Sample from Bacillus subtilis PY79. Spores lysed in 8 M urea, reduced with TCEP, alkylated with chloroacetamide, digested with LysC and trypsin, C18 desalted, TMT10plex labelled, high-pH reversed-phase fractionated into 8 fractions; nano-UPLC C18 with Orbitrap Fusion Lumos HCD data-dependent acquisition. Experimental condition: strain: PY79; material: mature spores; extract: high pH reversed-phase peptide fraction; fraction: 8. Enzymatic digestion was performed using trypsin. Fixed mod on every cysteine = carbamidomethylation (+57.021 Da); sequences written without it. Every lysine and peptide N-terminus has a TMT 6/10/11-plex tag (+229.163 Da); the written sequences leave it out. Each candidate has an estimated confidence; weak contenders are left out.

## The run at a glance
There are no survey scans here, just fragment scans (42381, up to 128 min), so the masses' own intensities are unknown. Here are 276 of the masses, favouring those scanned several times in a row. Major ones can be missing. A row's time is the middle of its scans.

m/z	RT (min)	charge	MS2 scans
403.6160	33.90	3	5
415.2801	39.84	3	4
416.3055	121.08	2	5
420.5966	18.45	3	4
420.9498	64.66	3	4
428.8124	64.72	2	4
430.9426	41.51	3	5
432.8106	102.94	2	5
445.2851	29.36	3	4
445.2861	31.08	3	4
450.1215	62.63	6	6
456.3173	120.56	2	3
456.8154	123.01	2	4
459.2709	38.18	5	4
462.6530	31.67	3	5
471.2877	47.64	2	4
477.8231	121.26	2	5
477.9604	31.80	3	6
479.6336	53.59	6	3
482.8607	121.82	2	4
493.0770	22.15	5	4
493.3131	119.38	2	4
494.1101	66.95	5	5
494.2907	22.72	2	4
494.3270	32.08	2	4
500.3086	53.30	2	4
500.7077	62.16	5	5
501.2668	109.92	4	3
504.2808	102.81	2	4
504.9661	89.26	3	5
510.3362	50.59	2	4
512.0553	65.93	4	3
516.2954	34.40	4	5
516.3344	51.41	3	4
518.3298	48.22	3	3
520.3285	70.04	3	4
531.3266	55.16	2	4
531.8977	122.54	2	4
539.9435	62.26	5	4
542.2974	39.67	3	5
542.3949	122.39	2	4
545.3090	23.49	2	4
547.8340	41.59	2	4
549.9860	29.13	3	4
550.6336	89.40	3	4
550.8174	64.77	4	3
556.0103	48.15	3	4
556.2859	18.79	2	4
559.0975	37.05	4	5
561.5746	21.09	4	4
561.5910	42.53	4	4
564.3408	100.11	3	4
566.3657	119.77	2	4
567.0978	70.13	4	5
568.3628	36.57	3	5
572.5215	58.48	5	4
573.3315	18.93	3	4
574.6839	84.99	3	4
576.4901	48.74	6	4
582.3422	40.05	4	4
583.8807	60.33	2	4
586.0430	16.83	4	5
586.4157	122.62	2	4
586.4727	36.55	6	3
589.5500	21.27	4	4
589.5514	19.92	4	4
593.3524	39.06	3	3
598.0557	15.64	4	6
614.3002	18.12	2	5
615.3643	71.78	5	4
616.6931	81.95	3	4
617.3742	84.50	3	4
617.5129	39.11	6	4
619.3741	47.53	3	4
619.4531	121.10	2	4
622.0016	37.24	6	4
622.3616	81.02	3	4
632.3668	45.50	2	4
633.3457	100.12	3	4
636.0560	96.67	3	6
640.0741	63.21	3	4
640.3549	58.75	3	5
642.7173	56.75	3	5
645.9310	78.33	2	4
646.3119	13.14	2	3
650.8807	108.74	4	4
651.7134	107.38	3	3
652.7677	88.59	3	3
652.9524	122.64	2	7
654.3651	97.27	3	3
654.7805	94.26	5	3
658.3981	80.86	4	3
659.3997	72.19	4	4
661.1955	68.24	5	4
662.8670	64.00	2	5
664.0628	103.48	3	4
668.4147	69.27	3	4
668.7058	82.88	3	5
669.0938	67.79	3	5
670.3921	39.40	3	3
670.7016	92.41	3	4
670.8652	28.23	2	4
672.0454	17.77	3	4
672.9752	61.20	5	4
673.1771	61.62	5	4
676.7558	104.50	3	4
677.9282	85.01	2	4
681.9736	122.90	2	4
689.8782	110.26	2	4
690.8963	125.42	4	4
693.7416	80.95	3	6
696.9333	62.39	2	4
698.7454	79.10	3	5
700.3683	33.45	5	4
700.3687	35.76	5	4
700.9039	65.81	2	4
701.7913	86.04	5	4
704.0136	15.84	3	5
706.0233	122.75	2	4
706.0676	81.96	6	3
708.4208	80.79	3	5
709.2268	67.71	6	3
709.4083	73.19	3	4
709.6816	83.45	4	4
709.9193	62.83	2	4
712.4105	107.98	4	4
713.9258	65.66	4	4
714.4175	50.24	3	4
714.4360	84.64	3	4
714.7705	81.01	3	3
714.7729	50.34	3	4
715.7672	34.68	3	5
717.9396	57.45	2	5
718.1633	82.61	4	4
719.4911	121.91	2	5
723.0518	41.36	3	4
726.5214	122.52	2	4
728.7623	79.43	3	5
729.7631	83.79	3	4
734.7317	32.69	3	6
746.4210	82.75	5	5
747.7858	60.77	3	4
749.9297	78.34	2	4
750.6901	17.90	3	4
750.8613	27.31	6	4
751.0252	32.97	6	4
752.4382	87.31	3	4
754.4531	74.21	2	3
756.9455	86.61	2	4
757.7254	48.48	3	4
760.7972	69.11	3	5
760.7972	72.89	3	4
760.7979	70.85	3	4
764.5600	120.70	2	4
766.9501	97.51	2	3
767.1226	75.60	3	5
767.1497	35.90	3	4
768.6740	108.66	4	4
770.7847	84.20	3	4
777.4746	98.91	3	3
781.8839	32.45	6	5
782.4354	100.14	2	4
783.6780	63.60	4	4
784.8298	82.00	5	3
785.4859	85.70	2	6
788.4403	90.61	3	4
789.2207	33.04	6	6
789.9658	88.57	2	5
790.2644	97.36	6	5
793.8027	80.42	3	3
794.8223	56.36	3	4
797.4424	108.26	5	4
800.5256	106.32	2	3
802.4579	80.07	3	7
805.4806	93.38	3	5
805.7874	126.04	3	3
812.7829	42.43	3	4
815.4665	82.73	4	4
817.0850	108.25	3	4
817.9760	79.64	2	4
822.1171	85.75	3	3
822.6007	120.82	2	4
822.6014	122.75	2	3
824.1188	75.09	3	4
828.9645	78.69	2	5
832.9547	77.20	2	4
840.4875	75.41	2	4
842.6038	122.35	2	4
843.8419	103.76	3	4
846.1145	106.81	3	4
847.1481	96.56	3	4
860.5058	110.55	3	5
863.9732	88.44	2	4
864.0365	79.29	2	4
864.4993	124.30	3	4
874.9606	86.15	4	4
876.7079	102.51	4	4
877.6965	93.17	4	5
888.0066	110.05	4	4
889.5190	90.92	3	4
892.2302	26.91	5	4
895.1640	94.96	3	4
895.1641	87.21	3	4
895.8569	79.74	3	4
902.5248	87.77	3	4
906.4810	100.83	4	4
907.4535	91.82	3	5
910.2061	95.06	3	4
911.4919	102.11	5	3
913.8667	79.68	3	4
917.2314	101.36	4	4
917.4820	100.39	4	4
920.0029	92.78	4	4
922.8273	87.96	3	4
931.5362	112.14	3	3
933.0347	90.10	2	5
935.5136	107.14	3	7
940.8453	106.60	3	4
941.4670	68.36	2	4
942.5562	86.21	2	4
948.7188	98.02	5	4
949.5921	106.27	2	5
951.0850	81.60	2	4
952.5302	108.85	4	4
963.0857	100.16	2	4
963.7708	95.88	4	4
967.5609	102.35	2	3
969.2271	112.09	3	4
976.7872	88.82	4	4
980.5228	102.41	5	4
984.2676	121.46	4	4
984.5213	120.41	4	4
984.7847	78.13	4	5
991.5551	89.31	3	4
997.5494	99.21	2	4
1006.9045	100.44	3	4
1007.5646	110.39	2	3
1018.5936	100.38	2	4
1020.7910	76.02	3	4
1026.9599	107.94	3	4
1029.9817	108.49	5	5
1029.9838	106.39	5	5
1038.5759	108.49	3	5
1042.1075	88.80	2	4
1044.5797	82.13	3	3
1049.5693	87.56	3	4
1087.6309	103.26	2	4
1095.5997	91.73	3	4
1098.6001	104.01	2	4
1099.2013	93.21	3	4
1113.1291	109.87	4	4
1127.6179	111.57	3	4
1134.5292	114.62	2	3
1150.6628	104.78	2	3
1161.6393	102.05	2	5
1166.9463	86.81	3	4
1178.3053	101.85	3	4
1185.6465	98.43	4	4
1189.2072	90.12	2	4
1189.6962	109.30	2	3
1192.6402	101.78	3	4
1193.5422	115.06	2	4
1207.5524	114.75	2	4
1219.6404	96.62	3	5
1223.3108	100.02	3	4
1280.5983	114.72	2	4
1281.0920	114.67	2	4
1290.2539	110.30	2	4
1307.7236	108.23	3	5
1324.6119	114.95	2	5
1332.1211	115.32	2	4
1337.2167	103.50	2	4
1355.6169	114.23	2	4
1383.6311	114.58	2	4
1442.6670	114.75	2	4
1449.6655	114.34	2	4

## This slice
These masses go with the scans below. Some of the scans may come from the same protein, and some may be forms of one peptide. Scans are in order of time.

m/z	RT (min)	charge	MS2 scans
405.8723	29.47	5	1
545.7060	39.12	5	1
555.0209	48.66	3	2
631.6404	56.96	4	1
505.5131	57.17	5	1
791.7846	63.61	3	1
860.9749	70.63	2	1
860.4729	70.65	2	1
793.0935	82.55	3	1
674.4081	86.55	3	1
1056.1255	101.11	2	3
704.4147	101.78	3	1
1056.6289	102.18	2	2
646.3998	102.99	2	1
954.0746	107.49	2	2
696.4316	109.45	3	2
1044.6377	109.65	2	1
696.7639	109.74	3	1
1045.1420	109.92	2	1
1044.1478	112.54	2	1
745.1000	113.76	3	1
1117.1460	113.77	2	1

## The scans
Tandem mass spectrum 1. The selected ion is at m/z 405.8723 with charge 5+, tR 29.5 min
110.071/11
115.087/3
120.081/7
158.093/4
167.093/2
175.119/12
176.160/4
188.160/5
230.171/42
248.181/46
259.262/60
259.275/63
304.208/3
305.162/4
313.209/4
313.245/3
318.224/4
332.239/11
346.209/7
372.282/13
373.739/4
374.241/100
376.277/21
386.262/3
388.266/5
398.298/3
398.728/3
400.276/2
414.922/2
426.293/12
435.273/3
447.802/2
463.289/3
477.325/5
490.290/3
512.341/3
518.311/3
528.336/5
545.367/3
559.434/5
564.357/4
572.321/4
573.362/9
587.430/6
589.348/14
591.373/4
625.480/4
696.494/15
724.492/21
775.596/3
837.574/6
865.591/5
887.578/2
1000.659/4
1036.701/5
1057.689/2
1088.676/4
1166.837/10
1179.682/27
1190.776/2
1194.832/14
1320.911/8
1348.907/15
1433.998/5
Proposed peptides: {"KHIKPGISTK": 0.99}
From: Methionine aminopeptidase 1 (map, P19994)
What each peak is: {"376.28": "y1 +K", "477.33": "y2 +T", "564.36": "y3 +S", "587.43": "b1 +K", "724.49": "b2 +H", "837.57": "b3 +I", "1194.83": "b4 +K", "1348.91": "b6 +PG", "559.43": "a1", "696.49": "a2", "1166.84": "a4", "1320.91": "a6", "110.07": "immonium H", "230.17": "tag ion"}

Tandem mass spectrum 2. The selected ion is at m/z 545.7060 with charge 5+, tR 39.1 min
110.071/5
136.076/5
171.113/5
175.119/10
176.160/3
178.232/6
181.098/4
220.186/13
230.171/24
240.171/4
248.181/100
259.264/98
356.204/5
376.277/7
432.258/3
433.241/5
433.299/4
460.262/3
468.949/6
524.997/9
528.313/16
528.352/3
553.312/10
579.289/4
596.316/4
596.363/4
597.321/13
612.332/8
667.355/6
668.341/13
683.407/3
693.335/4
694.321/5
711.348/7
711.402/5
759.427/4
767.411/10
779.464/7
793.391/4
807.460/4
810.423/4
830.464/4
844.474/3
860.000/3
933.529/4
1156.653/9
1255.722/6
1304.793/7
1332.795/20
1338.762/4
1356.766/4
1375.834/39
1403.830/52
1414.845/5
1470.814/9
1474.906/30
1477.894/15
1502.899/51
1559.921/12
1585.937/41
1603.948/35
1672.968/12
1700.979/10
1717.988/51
Proposed peptides: none found

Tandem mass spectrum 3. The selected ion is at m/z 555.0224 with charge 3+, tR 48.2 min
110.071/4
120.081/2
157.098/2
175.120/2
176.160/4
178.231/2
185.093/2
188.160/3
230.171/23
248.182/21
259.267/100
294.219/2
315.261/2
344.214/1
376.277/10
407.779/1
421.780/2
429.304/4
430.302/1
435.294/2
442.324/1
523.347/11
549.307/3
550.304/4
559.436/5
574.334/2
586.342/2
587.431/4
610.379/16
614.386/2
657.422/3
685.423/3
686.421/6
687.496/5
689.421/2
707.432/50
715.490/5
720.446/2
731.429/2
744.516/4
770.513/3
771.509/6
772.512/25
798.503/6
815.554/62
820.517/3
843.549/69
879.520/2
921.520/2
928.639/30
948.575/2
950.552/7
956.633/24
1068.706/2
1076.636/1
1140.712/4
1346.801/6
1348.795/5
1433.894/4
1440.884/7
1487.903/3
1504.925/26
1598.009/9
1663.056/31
Proposed peptides: {"KQGAIPSFK": 0.99}
From: Methionine aminopeptidase 1 (map, P19994)
What each peak is: {"376.28": "y1 +K", "523.35": "y2 +F", "610.38": "y3 +S", "707.43": "y4 +P", "820.52": "y5 +I", "948.58": "y7 +GA", "1076.64": "y8 +Q", "587.43": "b1 +K", "294.22": "b1²⁺", "715.49": "b2 +Q", "772.51": "b3 +G", "843.55": "b4 +A", "956.63": "b5 +I", "1140.71": "b7 +PS", "689.42": "y4-H2O", "559.44": "a1", "687.50": "a2", "744.52": "a3", "815.55": "a4", "928.64": "a5", "1663.06": "parent", "120.08": "immonium F", "230.17": "tag ion"}

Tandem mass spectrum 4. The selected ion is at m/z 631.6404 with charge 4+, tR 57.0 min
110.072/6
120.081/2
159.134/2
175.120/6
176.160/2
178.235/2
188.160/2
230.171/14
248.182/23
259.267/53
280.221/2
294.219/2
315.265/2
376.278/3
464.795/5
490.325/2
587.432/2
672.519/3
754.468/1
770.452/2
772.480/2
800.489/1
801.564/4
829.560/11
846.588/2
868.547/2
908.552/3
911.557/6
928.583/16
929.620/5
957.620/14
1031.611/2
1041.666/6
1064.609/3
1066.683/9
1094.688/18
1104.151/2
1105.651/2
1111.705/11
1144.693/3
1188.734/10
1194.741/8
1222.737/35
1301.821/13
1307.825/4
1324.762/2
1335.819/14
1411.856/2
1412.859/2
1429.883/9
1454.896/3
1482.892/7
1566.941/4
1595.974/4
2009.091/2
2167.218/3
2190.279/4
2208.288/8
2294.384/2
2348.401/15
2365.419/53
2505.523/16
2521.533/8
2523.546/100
Proposed peptides: {"KLEQHQLFIPLKGER": 0.99}
From: UDP-N-acetylmuramoyl-tripeptide--D-alanyl-D-alanine ligase (murF, P96613)
What each peak is: {"175.12": "y1 +R", "928.58": "y6", "464.80": "y6²⁺", "1041.67": "y7 +I", "1188.73": "y8 +F", "1301.82": "y9 +L", "1429.88": "y10 +Q", "1566.94": "y11 +H", "587.43": "b1 +K", "294.22": "b1²⁺", "829.56": "b3 +LE", "957.62": "b4 +Q", "1094.69": "b5 +H", "1222.74": "b6 +Q", "1335.82": "b7 +L", "1482.89": "b8 +F", "1595.97": "b9 +I", "911.56": "y6-NH3", "1412.86": "y10-NH3", "672.52": "a2", "801.56": "a3", "929.62": "a4", "1066.68": "a5", "1194.74": "a6", "1307.83": "a7", "1454.90": "a8", "2523.55": "parent", "754.47": "PLKGE internal", "110.07": "immonium H", "120.08": "immonium F", "230.17": "tag ion"}

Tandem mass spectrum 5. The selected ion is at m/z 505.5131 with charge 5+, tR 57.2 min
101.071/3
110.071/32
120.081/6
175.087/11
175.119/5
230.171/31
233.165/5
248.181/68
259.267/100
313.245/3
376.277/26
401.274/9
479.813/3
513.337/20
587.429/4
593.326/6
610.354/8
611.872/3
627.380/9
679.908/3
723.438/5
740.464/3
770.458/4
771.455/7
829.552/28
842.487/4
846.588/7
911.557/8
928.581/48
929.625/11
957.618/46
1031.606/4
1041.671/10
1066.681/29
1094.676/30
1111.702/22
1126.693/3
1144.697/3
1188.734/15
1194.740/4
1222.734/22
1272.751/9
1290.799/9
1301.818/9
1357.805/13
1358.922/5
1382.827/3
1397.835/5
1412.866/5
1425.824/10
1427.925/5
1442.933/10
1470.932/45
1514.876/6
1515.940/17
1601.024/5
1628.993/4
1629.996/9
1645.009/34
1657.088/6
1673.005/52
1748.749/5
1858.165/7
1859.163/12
Same neutral mass as scan 4, at another charge and at about the same time. Recurring here: scan 4's b4, b5, b6, y1, y6, y7, y8 and y9.
Proposed peptides: {"KLEQHQLFIPLKGER": 0.99}
From: UDP-N-acetylmuramoyl-tripeptide--D-alanyl-D-alanine ligase (murF, P96613)
What each peak is: {"175.12": "y1 +R", "928.58": "y6", "1041.67": "y7 +I", "1188.73": "y8 +F", "1301.82": "y9 +L", "587.43": "b1 +K", "829.55": "b3 +LE", "957.62": "b4 +Q", "1094.68": "b5 +H", "1222.73": "b6 +Q", "611.87": "b6²⁺", "911.56": "y6-NH3", "1412.87": "y10-NH3", "929.63": "a4", "1066.68": "a5", "1194.74": "a6", "101.07": "immonium Q", "110.07": "immonium H", "120.08": "immonium F", "230.17": "tag ion"}

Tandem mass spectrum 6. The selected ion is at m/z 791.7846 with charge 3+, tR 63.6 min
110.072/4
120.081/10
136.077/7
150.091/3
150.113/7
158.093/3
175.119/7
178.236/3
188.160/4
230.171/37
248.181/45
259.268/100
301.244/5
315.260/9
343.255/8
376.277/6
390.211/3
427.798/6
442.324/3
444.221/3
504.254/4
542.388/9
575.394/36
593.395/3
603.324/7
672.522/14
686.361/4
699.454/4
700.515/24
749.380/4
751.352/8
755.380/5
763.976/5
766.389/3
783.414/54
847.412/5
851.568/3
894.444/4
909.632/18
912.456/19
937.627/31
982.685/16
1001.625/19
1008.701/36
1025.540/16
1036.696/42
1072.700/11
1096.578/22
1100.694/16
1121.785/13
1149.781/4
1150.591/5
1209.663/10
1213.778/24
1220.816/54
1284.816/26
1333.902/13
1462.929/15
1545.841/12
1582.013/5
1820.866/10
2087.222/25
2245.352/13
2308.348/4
Proposed peptides: {"LKPGM[+15.9949]VLAIEPM[+15.9949]VNAGSR": 0.99}
From: Methionine aminopeptidase 1 (map, P19994)
What each peak is: {"175.12": "y1 +R", "390.21": "y4 +AGS", "504.25": "y5 +N", "603.32": "y6 +V", "847.41": "y8 +PM[+15.9949]", "343.26": "b1 +L", "700.52": "b2 +K", "427.80": "b4²⁺ +PG", "1001.63": "b5 +M[+15.9949]", "1100.69": "b6 +V", "1213.78": "b7 +L", "1284.82": "b8 +A", "699.45": "b9²⁺ +I", "763.98": "b10²⁺ +E", "158.09": "y1-NH3", "686.36": "y7-CH4SO", "783.41": "y8-CH4SO", "912.46": "y9-CH4SO", "1025.54": "y10-CH4SO", "1096.58": "y11-CH4SO", "1209.66": "y12-CH4SO", "937.63": "b5-CH4SO", "1036.70": "b6-CH4SO", "1149.78": "b7-CH4SO", "1220.82": "b8-CH4SO", "1333.90": "b9-CH4SO", "315.26": "a1", "672.52": "a2", "1072.70": "a6", "230.17": "tag ion"}

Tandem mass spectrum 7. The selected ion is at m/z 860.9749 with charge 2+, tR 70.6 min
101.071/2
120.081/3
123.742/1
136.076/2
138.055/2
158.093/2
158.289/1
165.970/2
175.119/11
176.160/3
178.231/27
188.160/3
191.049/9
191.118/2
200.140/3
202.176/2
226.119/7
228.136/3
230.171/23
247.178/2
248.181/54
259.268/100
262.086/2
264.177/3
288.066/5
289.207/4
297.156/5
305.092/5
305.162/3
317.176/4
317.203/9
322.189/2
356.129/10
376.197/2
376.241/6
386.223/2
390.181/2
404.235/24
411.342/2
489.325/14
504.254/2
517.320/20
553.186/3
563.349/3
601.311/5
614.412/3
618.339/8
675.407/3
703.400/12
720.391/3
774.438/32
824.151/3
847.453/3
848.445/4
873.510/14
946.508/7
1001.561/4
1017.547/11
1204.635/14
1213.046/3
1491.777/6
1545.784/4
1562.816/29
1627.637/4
Proposed peptides: {"SSLWAVQTPQAFR as its M+1 isotope": 0.99}
From: 2-C-methyl-D-erythritol 4-phosphate cytidylyltransferase (ispD, Q06755)
What each peak is: {"175.12": "y1 +R", "322.19": "y2 +F", "618.34": "y5 +PQA", "847.45": "y7 +QT", "946.51": "y8 +V", "1017.55": "y9 +A", "317.20": "b1 +S", "404.24": "b2 +S", "517.32": "b3 +L", "703.40": "b4 +W", "774.44": "b5 +A", "873.51": "b6 +V", "1001.56": "b7 +Q", "158.09": "y1-NH3", "305.16": "y2-NH3", "376.20": "y3-NH3", "504.25": "y4-NH3", "601.31": "y5-NH3", "386.22": "b2-H2O", "289.21": "a1", "376.24": "a2", "489.33": "a3", "675.41": "a4", "297.16": "PQA internal", "101.07": "immonium Q", "120.08": "immonium F", "230.17": "tag ion"}

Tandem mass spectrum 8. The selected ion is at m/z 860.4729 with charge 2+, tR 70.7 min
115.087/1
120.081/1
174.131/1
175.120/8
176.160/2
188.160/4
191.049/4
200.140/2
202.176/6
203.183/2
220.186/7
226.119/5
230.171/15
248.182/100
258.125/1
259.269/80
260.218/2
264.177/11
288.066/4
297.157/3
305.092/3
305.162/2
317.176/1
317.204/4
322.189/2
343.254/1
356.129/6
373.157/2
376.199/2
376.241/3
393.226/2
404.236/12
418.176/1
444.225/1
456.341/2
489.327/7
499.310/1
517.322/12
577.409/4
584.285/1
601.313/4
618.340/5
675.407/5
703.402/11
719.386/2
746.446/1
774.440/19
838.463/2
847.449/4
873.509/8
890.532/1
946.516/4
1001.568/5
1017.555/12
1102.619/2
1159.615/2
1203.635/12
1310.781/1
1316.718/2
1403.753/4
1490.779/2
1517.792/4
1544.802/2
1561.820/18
Proposed peptides: {"SSLWAVQTPQAFR": 0.99}
From: 2-C-methyl-D-erythritol 4-phosphate cytidylyltransferase (ispD, Q06755)
What each peak is: {"175.12": "y1 +R", "322.19": "y2 +F", "393.23": "y3 +A", "618.34": "y5 +PQ", "719.39": "y6 +T", "847.45": "y7 +Q", "946.52": "y8 +V", "1017.56": "y9 +A", "1203.64": "y10 +W", "1316.72": "y11 +L", "1403.75": "y12 +S", "317.20": "b1 +S", "404.24": "b2 +S", "517.32": "b3 +L", "703.40": "b4 +W", "774.44": "b5 +A", "873.51": "b6 +V", "1001.57": "b7 +Q", "1102.62": "b8 +T", "305.16": "y2-NH3", "376.20": "y3-NH3", "601.31": "y5-NH3", "499.31": "b3-H2O", "376.24": "a2", "489.33": "a3", "675.41": "a4", "746.45": "a5", "297.16": "PQA internal", "444.23": "PQAF internal", "120.08": "immonium F", "230.17": "tag ion"}

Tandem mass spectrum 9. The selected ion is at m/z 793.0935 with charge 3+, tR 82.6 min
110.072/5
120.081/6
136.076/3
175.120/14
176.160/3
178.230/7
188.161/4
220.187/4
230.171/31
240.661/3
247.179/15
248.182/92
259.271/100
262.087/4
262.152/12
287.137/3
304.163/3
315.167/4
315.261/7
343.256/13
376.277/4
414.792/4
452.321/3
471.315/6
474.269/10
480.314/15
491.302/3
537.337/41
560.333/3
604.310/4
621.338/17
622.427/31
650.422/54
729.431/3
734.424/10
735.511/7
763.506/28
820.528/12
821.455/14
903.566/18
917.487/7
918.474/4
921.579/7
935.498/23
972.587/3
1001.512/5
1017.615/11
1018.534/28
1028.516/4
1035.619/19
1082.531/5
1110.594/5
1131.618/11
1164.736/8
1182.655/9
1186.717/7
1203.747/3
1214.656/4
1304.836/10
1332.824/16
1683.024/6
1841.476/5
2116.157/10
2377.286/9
Proposed peptides: {"LHGLIGTNM[+15.9949]IM[+15.9949]NSIFGLER": 0.99}
From: Cyclic di-AMP receptor B (darB, O31698)
What each peak is: {"175.12": "y1 +R", "304.16": "y2 +E", "474.27": "y4 +GL", "621.34": "y5 +F", "734.42": "y6 +I", "821.46": "y7 +S", "935.50": "y8 +N", "1082.53": "y9 +M[+15.9949]", "343.26": "b1 +L", "480.31": "b2 +H", "240.66": "b2²⁺", "537.34": "b3 +G", "650.42": "b4 +L", "763.51": "b5 +I", "820.53": "b6 +G", "921.58": "b7 +T", "1035.62": "b8 +N", "1182.66": "b9 +M[+15.9949]", "287.14": "y2-NH3", "604.31": "y5-NH3", "917.49": "y8-H2O", "918.47": "y8-NH3", "1018.53": "y9-CH4SO", "1131.62": "y10-CH4SO", "903.57": "b7-H2O", "1017.62": "b8-H2O", "315.26": "a1", "452.32": "a2", "622.43": "a4", "735.51": "a5", "262.09": "NM[+15.9949] internal", "315.17": "NSI internal", "110.07": "immonium H", "120.08": "immonium F", "230.17": "tag ion"}

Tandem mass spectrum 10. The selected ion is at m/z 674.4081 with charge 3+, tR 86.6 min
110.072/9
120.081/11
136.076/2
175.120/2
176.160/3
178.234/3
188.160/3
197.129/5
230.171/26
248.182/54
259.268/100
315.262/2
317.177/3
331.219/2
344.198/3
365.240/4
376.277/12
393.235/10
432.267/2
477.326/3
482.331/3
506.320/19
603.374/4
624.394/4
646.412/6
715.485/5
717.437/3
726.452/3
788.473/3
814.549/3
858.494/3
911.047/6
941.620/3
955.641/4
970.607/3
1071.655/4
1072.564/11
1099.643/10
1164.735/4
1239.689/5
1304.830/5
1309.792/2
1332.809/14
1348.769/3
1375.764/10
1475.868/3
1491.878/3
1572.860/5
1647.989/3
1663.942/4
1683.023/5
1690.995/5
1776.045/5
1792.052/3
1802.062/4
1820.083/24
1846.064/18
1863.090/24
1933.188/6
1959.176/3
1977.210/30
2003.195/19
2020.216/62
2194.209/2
Proposed peptides: no confident match

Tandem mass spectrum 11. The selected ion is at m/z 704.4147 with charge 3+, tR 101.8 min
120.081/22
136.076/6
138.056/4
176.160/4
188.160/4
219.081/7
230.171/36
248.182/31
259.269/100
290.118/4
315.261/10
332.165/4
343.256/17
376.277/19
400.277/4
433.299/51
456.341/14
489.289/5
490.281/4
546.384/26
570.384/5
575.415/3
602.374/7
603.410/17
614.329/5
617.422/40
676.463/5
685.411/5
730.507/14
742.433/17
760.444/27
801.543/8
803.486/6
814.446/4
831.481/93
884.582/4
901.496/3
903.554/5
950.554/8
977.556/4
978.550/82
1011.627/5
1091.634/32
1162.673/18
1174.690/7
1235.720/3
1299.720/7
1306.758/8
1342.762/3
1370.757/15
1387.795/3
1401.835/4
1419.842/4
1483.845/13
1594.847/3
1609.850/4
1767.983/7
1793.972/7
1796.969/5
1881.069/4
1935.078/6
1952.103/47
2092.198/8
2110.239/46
Proposed peptides: {"TASITGAFLAM[+15.9949]AIAIGK as its M+1 isotope": 0.99}
From: Ribonuclease PH (rph, P28619)
What each peak is: {"376.28": "y1 +K", "433.30": "y2 +G", "546.38": "y3 +I", "617.42": "y4 +A", "730.51": "y5 +I", "801.54": "y6 +A", "489.29": "b3 +TAS", "602.37": "b4 +I", "760.44": "b6 +TG", "831.48": "b7 +A", "978.55": "b8 +F", "1091.63": "b9 +L", "1162.67": "b10 +A", "884.58": "y7-CH4SO", "685.41": "b5-H2O", "742.43": "b6-H2O", "803.49": "a7", "950.55": "a8", "2110.24": "parent", "219.08": "AM[+15.9949] internal", "290.12": "AM[+15.9949]A internal", "332.17": "LAM[+15.9949] internal", "120.08": "immonium F", "230.17": "tag ion"}

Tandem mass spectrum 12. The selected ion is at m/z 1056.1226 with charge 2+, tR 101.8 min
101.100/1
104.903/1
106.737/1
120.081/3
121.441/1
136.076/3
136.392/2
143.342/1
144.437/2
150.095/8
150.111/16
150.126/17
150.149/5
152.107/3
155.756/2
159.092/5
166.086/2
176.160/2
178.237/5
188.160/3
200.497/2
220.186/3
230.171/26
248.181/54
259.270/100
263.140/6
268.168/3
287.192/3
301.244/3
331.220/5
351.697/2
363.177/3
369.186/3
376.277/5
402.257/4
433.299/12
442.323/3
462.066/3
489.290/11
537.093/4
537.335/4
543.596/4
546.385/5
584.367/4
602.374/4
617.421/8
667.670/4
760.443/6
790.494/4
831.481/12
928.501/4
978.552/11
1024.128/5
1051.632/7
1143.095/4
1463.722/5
Proposed peptides: {"TASITGAFLAM[+15.9949]AIAIGK as its M+1 isotope": 0.99}
From: Ribonuclease PH (rph, P28619)
What each peak is: {"376.28": "y1 +K", "433.30": "y2 +G", "546.39": "y3 +I", "617.42": "y4 +A", "331.22": "b1 +T", "402.26": "b2 +A", "489.29": "b3 +S", "602.37": "b4 +I", "760.44": "b6 +TG", "831.48": "b7 +A", "978.55": "b8 +F", "584.37": "b4-H2O", "120.08": "immonium F", "230.17": "tag ion"}

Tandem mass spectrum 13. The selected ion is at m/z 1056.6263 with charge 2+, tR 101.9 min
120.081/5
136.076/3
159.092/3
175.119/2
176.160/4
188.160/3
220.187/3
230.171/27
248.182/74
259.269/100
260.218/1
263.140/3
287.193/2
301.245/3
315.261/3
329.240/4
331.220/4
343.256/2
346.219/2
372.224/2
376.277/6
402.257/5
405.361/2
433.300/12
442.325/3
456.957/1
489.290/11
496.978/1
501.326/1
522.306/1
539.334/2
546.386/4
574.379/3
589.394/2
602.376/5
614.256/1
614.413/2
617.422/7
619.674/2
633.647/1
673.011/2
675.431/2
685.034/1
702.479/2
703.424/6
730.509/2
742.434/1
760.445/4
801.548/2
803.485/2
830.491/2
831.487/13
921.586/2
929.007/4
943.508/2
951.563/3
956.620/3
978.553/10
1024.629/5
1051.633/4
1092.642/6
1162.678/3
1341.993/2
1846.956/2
Proposed peptides: {"TASITGAFLAM[+15.9949]AIAIGK as its M+2 isotope": 0.99}
From: Ribonuclease PH (rph, P28619)
What each peak is: {"376.28": "y1 +K", "433.30": "y2 +G", "546.39": "y3 +I", "617.42": "y4 +A", "730.51": "y5 +I", "801.55": "y6 +A", "331.22": "b1 +T", "402.26": "b2 +A", "489.29": "b3 +S", "602.38": "b4 +I", "703.42": "b5 +T", "760.45": "b6 +G", "831.49": "b7 +A", "978.55": "b8 +F", "1162.68": "b10 +LA", "742.43": "b6-H2O", "574.38": "a4", "675.43": "a5", "803.49": "a7", "120.08": "immonium F", "230.17": "tag ion"}

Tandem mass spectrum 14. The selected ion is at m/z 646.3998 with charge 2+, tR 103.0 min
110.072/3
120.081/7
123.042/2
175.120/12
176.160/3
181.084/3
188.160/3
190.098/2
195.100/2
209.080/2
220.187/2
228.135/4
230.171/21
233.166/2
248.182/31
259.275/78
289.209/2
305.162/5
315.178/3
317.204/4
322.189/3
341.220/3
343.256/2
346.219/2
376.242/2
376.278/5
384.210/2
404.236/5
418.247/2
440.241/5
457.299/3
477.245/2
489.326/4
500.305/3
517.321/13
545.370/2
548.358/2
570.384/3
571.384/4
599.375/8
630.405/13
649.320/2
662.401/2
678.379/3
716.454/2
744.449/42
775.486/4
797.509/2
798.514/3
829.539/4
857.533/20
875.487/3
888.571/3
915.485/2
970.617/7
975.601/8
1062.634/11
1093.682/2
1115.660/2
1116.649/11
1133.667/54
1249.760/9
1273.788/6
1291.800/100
Proposed peptides: {"SSILNLLFR": 0.99}
From: Probable multidrug resistance ABC transporter ATP-binding/permease protein YheH (yheH, O07549)
What each peak is: {"175.12": "y1 +R", "322.19": "y2 +F", "548.36": "y4 +LL", "662.40": "y5 +N", "775.49": "y6 +L", "888.57": "y7 +I", "975.60": "y8 +S", "317.20": "b1 +S", "404.24": "b2 +S", "517.32": "b3 +I", "630.41": "b4 +L", "744.45": "b5 +N", "857.53": "b6 +L", "970.62": "b7 +L", "305.16": "y2-NH3", "418.25": "y3-NH3", "289.21": "a1", "376.24": "a2", "489.33": "a3", "716.45": "a5", "829.54": "a6", "1291.80": "parent", "341.22": "ILN internal", "120.08": "immonium F", "230.17": "tag ion"}

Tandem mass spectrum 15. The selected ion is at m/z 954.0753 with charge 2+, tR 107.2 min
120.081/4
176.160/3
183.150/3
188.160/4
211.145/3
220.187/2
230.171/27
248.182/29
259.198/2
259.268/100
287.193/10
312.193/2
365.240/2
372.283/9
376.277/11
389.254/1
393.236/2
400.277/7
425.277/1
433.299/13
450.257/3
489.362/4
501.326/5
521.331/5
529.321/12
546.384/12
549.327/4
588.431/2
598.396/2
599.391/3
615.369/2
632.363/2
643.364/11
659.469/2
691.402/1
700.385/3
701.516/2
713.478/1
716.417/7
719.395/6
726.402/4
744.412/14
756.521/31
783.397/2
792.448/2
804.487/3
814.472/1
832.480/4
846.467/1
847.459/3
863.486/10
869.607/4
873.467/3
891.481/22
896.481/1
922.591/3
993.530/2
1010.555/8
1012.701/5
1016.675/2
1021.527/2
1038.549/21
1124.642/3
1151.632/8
Proposed peptides: {"GIENTFFIPILGK": 0.99}
From: UDP-N-acetylmuramoyl-tripeptide--D-alanyl-D-alanine ligase (murF, P96613)
What each peak is: {"376.28": "y1 +K", "433.30": "y2 +G", "546.38": "y3 +L", "659.47": "y4 +I", "756.52": "y5 +P", "869.61": "y6 +I", "1016.68": "y7 +F", "287.19": "b1 +G", "400.28": "b2 +I", "529.32": "b3 +E", "643.36": "b4 +N", "744.41": "b5 +T", "891.48": "b6 +F", "1038.55": "b7 +F", "1151.63": "b8 +I", "726.40": "b5-H2O", "873.47": "b6-H2O", "1021.53": "b7-NH3", "259.20": "a1", "372.28": "a2", "501.33": "a3", "615.37": "a4", "716.42": "a5", "863.49": "a6", "1010.56": "a7", "183.15": "IP-CO internal", "211.15": "IP internal", "120.08": "immonium F", "230.17": "tag ion"}

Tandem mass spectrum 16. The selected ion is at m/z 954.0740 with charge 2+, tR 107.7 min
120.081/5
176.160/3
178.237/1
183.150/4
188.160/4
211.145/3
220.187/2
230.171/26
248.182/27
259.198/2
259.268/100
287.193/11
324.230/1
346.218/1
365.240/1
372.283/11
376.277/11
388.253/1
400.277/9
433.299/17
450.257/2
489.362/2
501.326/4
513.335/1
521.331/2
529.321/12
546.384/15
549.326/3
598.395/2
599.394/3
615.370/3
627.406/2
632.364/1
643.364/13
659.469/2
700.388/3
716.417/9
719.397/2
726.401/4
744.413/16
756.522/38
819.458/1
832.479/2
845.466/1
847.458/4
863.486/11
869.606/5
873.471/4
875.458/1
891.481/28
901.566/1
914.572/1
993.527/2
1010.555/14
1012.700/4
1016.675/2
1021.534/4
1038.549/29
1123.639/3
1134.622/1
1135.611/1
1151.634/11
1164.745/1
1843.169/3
The same precursor as scan 15. The peaks in common include scan 15's b8, y1, y2, y3, y4, y5, y6 and y7.
Proposed peptides: {"GIENTFFIPILGK": 0.99}
From: UDP-N-acetylmuramoyl-tripeptide--D-alanyl-D-alanine ligase (murF, P96613)
What each peak is: {"376.28": "y1 +K", "433.30": "y2 +G", "546.38": "y3 +L", "659.47": "y4 +I", "756.52": "y5 +P", "869.61": "y6 +I", "1016.68": "y7 +F", "287.19": "b1 +G", "400.28": "b2 +I", "529.32": "b3 +E", "643.36": "b4 +N", "744.41": "b5 +T", "891.48": "b6 +F", "1038.55": "b7 +F", "1151.63": "b8 +I", "726.40": "b5-H2O", "873.47": "b6-H2O", "259.20": "a1", "372.28": "a2", "501.33": "a3", "615.37": "a4", "716.42": "a5", "863.49": "a6", "1010.56": "a7", "1123.64": "a8", "183.15": "IP-CO internal", "211.15": "IP internal", "324.23": "IPI internal", "120.08": "immonium F", "230.17": "tag ion"}

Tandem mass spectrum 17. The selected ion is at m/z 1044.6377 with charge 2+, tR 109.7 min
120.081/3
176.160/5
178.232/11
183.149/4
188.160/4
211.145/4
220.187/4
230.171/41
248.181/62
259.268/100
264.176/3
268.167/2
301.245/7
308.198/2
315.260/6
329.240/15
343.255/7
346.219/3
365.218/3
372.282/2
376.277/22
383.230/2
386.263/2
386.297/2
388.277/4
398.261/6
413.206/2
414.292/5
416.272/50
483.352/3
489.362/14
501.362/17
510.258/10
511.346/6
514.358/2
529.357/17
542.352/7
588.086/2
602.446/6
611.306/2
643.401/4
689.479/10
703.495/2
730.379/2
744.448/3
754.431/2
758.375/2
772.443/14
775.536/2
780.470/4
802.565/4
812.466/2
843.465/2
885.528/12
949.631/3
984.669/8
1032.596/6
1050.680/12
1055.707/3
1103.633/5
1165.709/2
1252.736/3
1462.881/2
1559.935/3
Proposed peptides: {"VSIPPLSN[+0.9840]TFISLIK": 0.99}
From: L-cystine transport system permease protein TcyB (tcyB, P42200)
What each peak is: {"376.28": "y1 +K", "489.36": "y2 +I", "602.45": "y3 +L", "689.48": "y4 +S", "802.57": "y5 +I", "949.63": "y6 +F", "1050.68": "y7 +T", "1165.71": "y8 +N[+0.9840]", "1252.74": "y9 +S", "1462.88": "y11 +PL", "1559.94": "y12 +P", "780.47": "y12²⁺", "329.24": "b1 +V", "416.27": "b2 +S", "529.36": "b3 +I", "398.26": "b2-H2O", "511.35": "b3-H2O", "301.25": "a1", "388.28": "a2", "501.36": "a3", "308.20": "IPP internal", "413.21": "PLSN[+0.9840] internal", "510.26": "PPLSN[+0.9840] internal", "611.31": "PPLSN[+0.9840]T internal", "120.08": "immonium F", "230.17": "tag ion"}

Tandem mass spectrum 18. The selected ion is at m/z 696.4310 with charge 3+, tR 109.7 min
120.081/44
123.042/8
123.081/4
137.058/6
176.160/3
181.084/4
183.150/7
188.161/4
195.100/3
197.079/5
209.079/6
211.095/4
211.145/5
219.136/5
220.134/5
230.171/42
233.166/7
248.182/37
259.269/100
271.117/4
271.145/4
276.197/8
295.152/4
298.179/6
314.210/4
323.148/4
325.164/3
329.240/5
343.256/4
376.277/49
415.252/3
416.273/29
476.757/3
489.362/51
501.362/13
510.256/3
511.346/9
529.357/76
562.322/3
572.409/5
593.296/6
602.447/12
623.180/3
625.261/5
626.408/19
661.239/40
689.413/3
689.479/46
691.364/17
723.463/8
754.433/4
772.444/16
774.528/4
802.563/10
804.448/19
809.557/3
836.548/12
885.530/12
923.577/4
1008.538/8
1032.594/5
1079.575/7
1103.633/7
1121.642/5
Relative to scan 17, the neutral mass is about 0.99 Da lighter. Shared peaks include that scan's b1, b2, b3, y1, y2, y3, y4 and y5.
Proposed peptides: {"VSIPPLSNTFISLIK": 0.99}
From: L-cystine transport system permease protein TcyB (tcyB, P42200)
What each peak is: {"376.28": "y1 +K", "489.36": "y2 +I", "602.45": "y3 +L", "689.48": "y4 +S", "802.56": "y5 +I", "329.24": "b1 +V", "416.27": "b2 +S", "529.36": "b3 +I", "626.41": "b4 +P", "723.46": "b5 +P", "836.55": "b6 +L", "923.58": "b7 +S", "511.35": "b3-H2O", "1121.64": "b9-NH3", "501.36": "a3", "183.15": "IP-CO internal", "211.15": "IP internal", "298.18": "SIP internal", "314.21": "ISL internal", "120.08": "immonium F", "230.17": "tag ion"}
Likely co-fragmented peptide: IAQTELFAPIATIIK/3 at m/z 696.43, with b5 772.44, y5 774.53, b6 885.53, b7 1032.59, b8 1103.63

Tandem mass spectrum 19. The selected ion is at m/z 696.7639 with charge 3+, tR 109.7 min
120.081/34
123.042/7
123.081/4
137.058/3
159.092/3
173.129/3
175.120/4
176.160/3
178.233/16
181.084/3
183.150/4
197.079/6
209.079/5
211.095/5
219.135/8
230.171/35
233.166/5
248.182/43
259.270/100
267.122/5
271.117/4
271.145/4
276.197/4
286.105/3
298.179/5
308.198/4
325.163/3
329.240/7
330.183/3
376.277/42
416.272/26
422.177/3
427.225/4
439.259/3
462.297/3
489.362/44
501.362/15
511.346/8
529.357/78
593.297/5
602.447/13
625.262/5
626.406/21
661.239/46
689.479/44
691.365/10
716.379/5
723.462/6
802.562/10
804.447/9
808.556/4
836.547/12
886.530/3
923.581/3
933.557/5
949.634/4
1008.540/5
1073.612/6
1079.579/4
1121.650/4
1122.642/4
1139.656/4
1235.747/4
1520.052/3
The same neutral mass as scan 17, in a different charge state and at about the same time. Shared peaks include scan 17's b2, b3, y1, y2, y3, y4, y5 and y6.
Proposed peptides: {"VSIPPLSN[+0.9840]TFISLIK": 0.90}
From: L-cystine transport system permease protein TcyB (tcyB, P42200)
What each peak is: {"376.28": "y1 +K", "489.36": "y2 +I", "602.45": "y3 +L", "689.48": "y4 +S", "802.56": "y5 +I", "949.63": "y6 +F", "329.24": "b1 +V", "416.27": "b2 +S", "529.36": "b3 +I", "626.41": "b4 +P", "723.46": "b5 +P", "836.55": "b6 +L", "923.58": "b7 +S", "1139.66": "b9 +N[+0.9840]T", "511.35": "b3-H2O", "1121.65": "b9-H2O", "501.36": "a3", "808.56": "a6", "298.18": "SIP internal", "308.20": "IPP internal", "120.08": "immonium F", "230.17": "tag ion"}

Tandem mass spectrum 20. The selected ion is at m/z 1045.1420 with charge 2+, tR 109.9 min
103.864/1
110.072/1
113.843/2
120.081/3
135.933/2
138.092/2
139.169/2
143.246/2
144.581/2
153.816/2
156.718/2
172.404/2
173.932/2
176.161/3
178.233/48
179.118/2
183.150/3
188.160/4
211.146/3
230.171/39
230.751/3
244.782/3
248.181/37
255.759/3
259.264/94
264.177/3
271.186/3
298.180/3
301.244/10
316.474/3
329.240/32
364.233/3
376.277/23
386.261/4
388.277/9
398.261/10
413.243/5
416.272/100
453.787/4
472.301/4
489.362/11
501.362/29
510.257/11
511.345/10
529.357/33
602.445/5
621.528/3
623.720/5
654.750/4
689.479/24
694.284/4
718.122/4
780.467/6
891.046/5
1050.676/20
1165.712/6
Proposed peptides: {"VSIPPLSN[+0.9840]TFISLIK as its M+1 isotope": 0.90}
From: L-cystine transport system permease protein TcyB (tcyB, P42200)
What each peak is: {"376.28": "y1 +K", "489.36": "y2 +I", "602.45": "y3 +L", "689.48": "y4 +S", "1050.68": "y7 +TFI", "1165.71": "y8 +N[+0.9840]", "780.47": "y12²⁺", "329.24": "b1 +V", "416.27": "b2 +S", "529.36": "b3 +I", "398.26": "b2-H2O", "511.35": "b3-H2O", "301.24": "a1", "388.28": "a2", "501.36": "a3", "183.15": "IP-CO internal", "211.15": "IP internal", "298.18": "SIP internal", "510.26": "PPLSN[+0.9840] internal", "120.08": "immonium F", "230.17": "tag ion"}

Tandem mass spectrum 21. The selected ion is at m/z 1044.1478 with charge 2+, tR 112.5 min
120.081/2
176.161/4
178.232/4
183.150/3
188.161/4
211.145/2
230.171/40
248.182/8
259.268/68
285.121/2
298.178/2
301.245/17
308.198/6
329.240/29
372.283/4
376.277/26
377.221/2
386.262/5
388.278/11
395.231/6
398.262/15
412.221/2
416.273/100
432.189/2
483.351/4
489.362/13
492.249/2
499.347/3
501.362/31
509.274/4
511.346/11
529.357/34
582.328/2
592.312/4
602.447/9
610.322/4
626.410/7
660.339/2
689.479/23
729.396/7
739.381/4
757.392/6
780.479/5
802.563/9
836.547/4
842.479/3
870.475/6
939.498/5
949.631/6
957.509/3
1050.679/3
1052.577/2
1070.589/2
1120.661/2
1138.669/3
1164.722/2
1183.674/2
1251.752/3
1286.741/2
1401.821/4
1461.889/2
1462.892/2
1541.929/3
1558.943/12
Same neutral mass as scan 18, at another charge, but 3 min later. Shared peaks include that scan's b3, b4, b6, y1, y2, y3, y4 and y5.
Proposed peptides: {"VSIPPLSNTFISLIK": 0.99}
From: L-cystine transport system permease protein TcyB (tcyB, P42200)
What each peak is: {"376.28": "y1 +K", "489.36": "y2 +I", "602.45": "y3 +L", "689.48": "y4 +S", "802.56": "y5 +I", "949.63": "y6 +F", "1050.68": "y7 +T", "1164.72": "y8 +N", "1251.75": "y9 +S", "1461.89": "y11 +PL", "1558.94": "y12 +P", "329.24": "b1 +V", "416.27": "b2 +S", "529.36": "b3 +I", "626.41": "b4 +P", "836.55": "b6 +PL", "1138.67": "b9 +SNT", "1541.93": "y12-NH3", "398.26": "b2-H2O", "511.35": "b3-H2O", "1120.66": "b9-H2O", "301.25": "a1", "388.28": "a2", "501.36": "a3", "183.15": "IP-CO internal", "211.15": "IP internal", "298.18": "SIP internal", "308.20": "IPP internal", "395.23": "SIPP internal", "412.22": "PLSN internal", "509.27": "PPLSN internal", "610.32": "PPLSNT internal", "660.34": "PLSNTF internal", "120.08": "immonium F", "230.17": "tag ion", "1462.89": "y11 iso1"}

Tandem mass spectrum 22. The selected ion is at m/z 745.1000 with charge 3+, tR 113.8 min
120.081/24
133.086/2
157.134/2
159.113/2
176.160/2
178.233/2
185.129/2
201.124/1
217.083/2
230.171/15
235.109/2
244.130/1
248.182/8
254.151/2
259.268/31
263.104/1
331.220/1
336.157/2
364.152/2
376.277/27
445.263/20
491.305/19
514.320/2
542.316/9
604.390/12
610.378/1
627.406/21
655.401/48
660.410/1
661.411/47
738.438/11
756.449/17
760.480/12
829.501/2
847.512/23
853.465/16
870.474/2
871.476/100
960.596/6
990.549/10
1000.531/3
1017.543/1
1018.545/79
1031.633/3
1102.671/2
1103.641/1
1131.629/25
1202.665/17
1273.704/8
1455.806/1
Proposed peptides: {"TNPITDFLAAISVGIDK": 0.99}
From: Ribonuclease PH (rph, P28619)
What each peak is: {"376.28": "y1 +K", "491.31": "y2 +D", "604.39": "y3 +I", "661.41": "y4 +G", "760.48": "y5 +V", "847.51": "y6 +S", "960.60": "y7 +I", "1031.63": "y8 +A", "1102.67": "y9 +A", "331.22": "b1 +T", "445.26": "b2 +N", "542.32": "b3 +P", "655.40": "b4 +I", "756.45": "b5 +T", "871.48": "b6 +D", "1018.55": "b7 +F", "1131.63": "b8 +L", "1202.67": "b9 +A", "1273.70": "b10 +A", "829.50": "y6-H2O", "738.44": "b5-H2O", "853.47": "b6-H2O", "1000.53": "b7-H2O", "1455.81": "b12-H2O", "514.32": "a3", "627.41": "a4", "990.55": "a7", "1103.64": "a8", "157.13": "LA-CO internal", "185.13": "LA internal", "201.12": "IS internal", "217.08": "TD internal", "235.11": "DF-CO internal", "244.13": "SVG internal", "263.10": "DF internal", "364.15": "TDF internal", "120.08": "immonium F", "230.17": "tag ion"}

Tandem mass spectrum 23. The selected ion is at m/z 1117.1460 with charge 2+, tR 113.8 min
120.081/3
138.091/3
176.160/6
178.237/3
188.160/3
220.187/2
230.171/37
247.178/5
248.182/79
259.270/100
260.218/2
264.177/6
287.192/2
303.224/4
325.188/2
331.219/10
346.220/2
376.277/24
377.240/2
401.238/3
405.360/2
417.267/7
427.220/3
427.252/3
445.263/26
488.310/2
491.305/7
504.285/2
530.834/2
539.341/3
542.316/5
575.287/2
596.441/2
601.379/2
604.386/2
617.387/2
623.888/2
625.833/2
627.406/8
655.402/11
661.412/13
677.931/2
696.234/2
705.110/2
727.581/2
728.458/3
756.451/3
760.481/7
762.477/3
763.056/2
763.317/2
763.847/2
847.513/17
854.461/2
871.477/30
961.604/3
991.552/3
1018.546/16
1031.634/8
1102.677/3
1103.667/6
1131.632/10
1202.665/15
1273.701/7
The same neutral mass as scan 22, at another charge and at about the same time. The peaks in common include scan 22's y1, y2, y3, y4, y5, y6, y8 and y9.
Proposed peptides: {"TNPITDFLAAISVGIDK": 0.99}
From: Ribonuclease PH (rph, P28619)
What each peak is: {"376.28": "y1 +K", "491.31": "y2 +D", "604.39": "y3 +I", "661.41": "y4 +G", "760.48": "y5 +V", "847.51": "y6 +S", "1031.63": "y8 +AI", "1102.68": "y9 +A", "331.22": "b1 +T", "445.26": "b2 +N", "542.32": "b3 +P", "655.40": "b4 +I", "756.45": "b5 +T", "871.48": "b6 +D", "1018.55": "b7 +F", "1131.63": "b8 +L", "1202.67": "b9 +A", "1273.70": "b10 +A", "427.25": "b2-H2O", "303.22": "a1", "417.27": "a2", "627.41": "a4", "728.46": "a5", "325.19": "NPI internal", "427.22": "PITD internal", "120.08": "immonium F", "230.17": "tag ion"}

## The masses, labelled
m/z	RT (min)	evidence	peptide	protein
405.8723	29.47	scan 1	KHIKPGISTK	map
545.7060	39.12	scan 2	unknown	-
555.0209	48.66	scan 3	KQGAIPSFK	map
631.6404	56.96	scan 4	KLEQHQLFIPLKGER	murF
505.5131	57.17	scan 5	KLEQHQLFIPLKGER	murF
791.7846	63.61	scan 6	LKPGM[+15.9949]VLAIEPM[+15.9949]VNAGSR	map
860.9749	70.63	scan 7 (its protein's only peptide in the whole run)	SSLWAVQTPQAFR as its M+1 isotope	ispD (rests on one peptide)
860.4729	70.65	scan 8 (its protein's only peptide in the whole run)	SSLWAVQTPQAFR	ispD (rests on one peptide)
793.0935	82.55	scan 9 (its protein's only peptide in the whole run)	LHGLIGTNM[+15.9949]IM[+15.9949]NSIFGLER	darB (rests on one peptide)
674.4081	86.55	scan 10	unknown	-
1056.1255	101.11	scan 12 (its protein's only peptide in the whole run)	TASITGAFLAM[+15.9949]AIAIGK as its M+1 isotope	rph (rests on one peptide)
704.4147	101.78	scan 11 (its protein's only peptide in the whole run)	TASITGAFLAM[+15.9949]AIAIGK as its M+1 isotope	rph (rests on one peptide)
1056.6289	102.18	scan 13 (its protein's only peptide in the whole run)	TASITGAFLAM[+15.9949]AIAIGK as its M+2 isotope	rph (rests on one peptide)
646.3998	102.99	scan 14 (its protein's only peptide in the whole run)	SSILNLLFR	yheH (rests on one peptide)
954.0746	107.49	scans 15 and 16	GIENTFFIPILGK	murF
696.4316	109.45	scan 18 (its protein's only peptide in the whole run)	VSIPPLSNTFISLIK	tcyB (rests on one peptide)
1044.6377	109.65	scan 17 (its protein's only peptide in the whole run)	VSIPPLSN[+0.9840]TFISLIK	tcyB (rests on one peptide)
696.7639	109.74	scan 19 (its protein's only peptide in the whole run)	VSIPPLSN[+0.9840]TFISLIK	tcyB (rests on one peptide)
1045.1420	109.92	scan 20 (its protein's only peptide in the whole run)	VSIPPLSN[+0.9840]TFISLIK as its M+1 isotope	tcyB (rests on one peptide)
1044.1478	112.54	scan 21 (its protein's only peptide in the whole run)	VSIPPLSNTFISLIK	tcyB (rests on one peptide)
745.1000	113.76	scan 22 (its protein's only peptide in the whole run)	TNPITDFLAAISVGIDK	rph (rests on one peptide)
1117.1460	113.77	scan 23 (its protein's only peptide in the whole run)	TNPITDFLAAISVGIDK	rph (rests on one peptide)

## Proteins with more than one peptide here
- Scans 1, 3 and 6: 3 peptides of Methionine aminopeptidase 1 (map, P19994). These scans cover residues 29-38, 50-58 and 192-209 of its 248 residues.
- Scans 4, 5, 15 and 16: 2 peptides of UDP-N-acetylmuramoyl-tripeptide--D-alanyl-D-alanine ligase (murF, P96613). These scans cover residues 36-50 and 267-279 of its 457 residues.
- Scans 11, 12, 13, 22 and 23: 2 peptides of Ribonuclease PH (rph, P28619). These scans cover residues 127-143 and 152-168 of its 245 residues.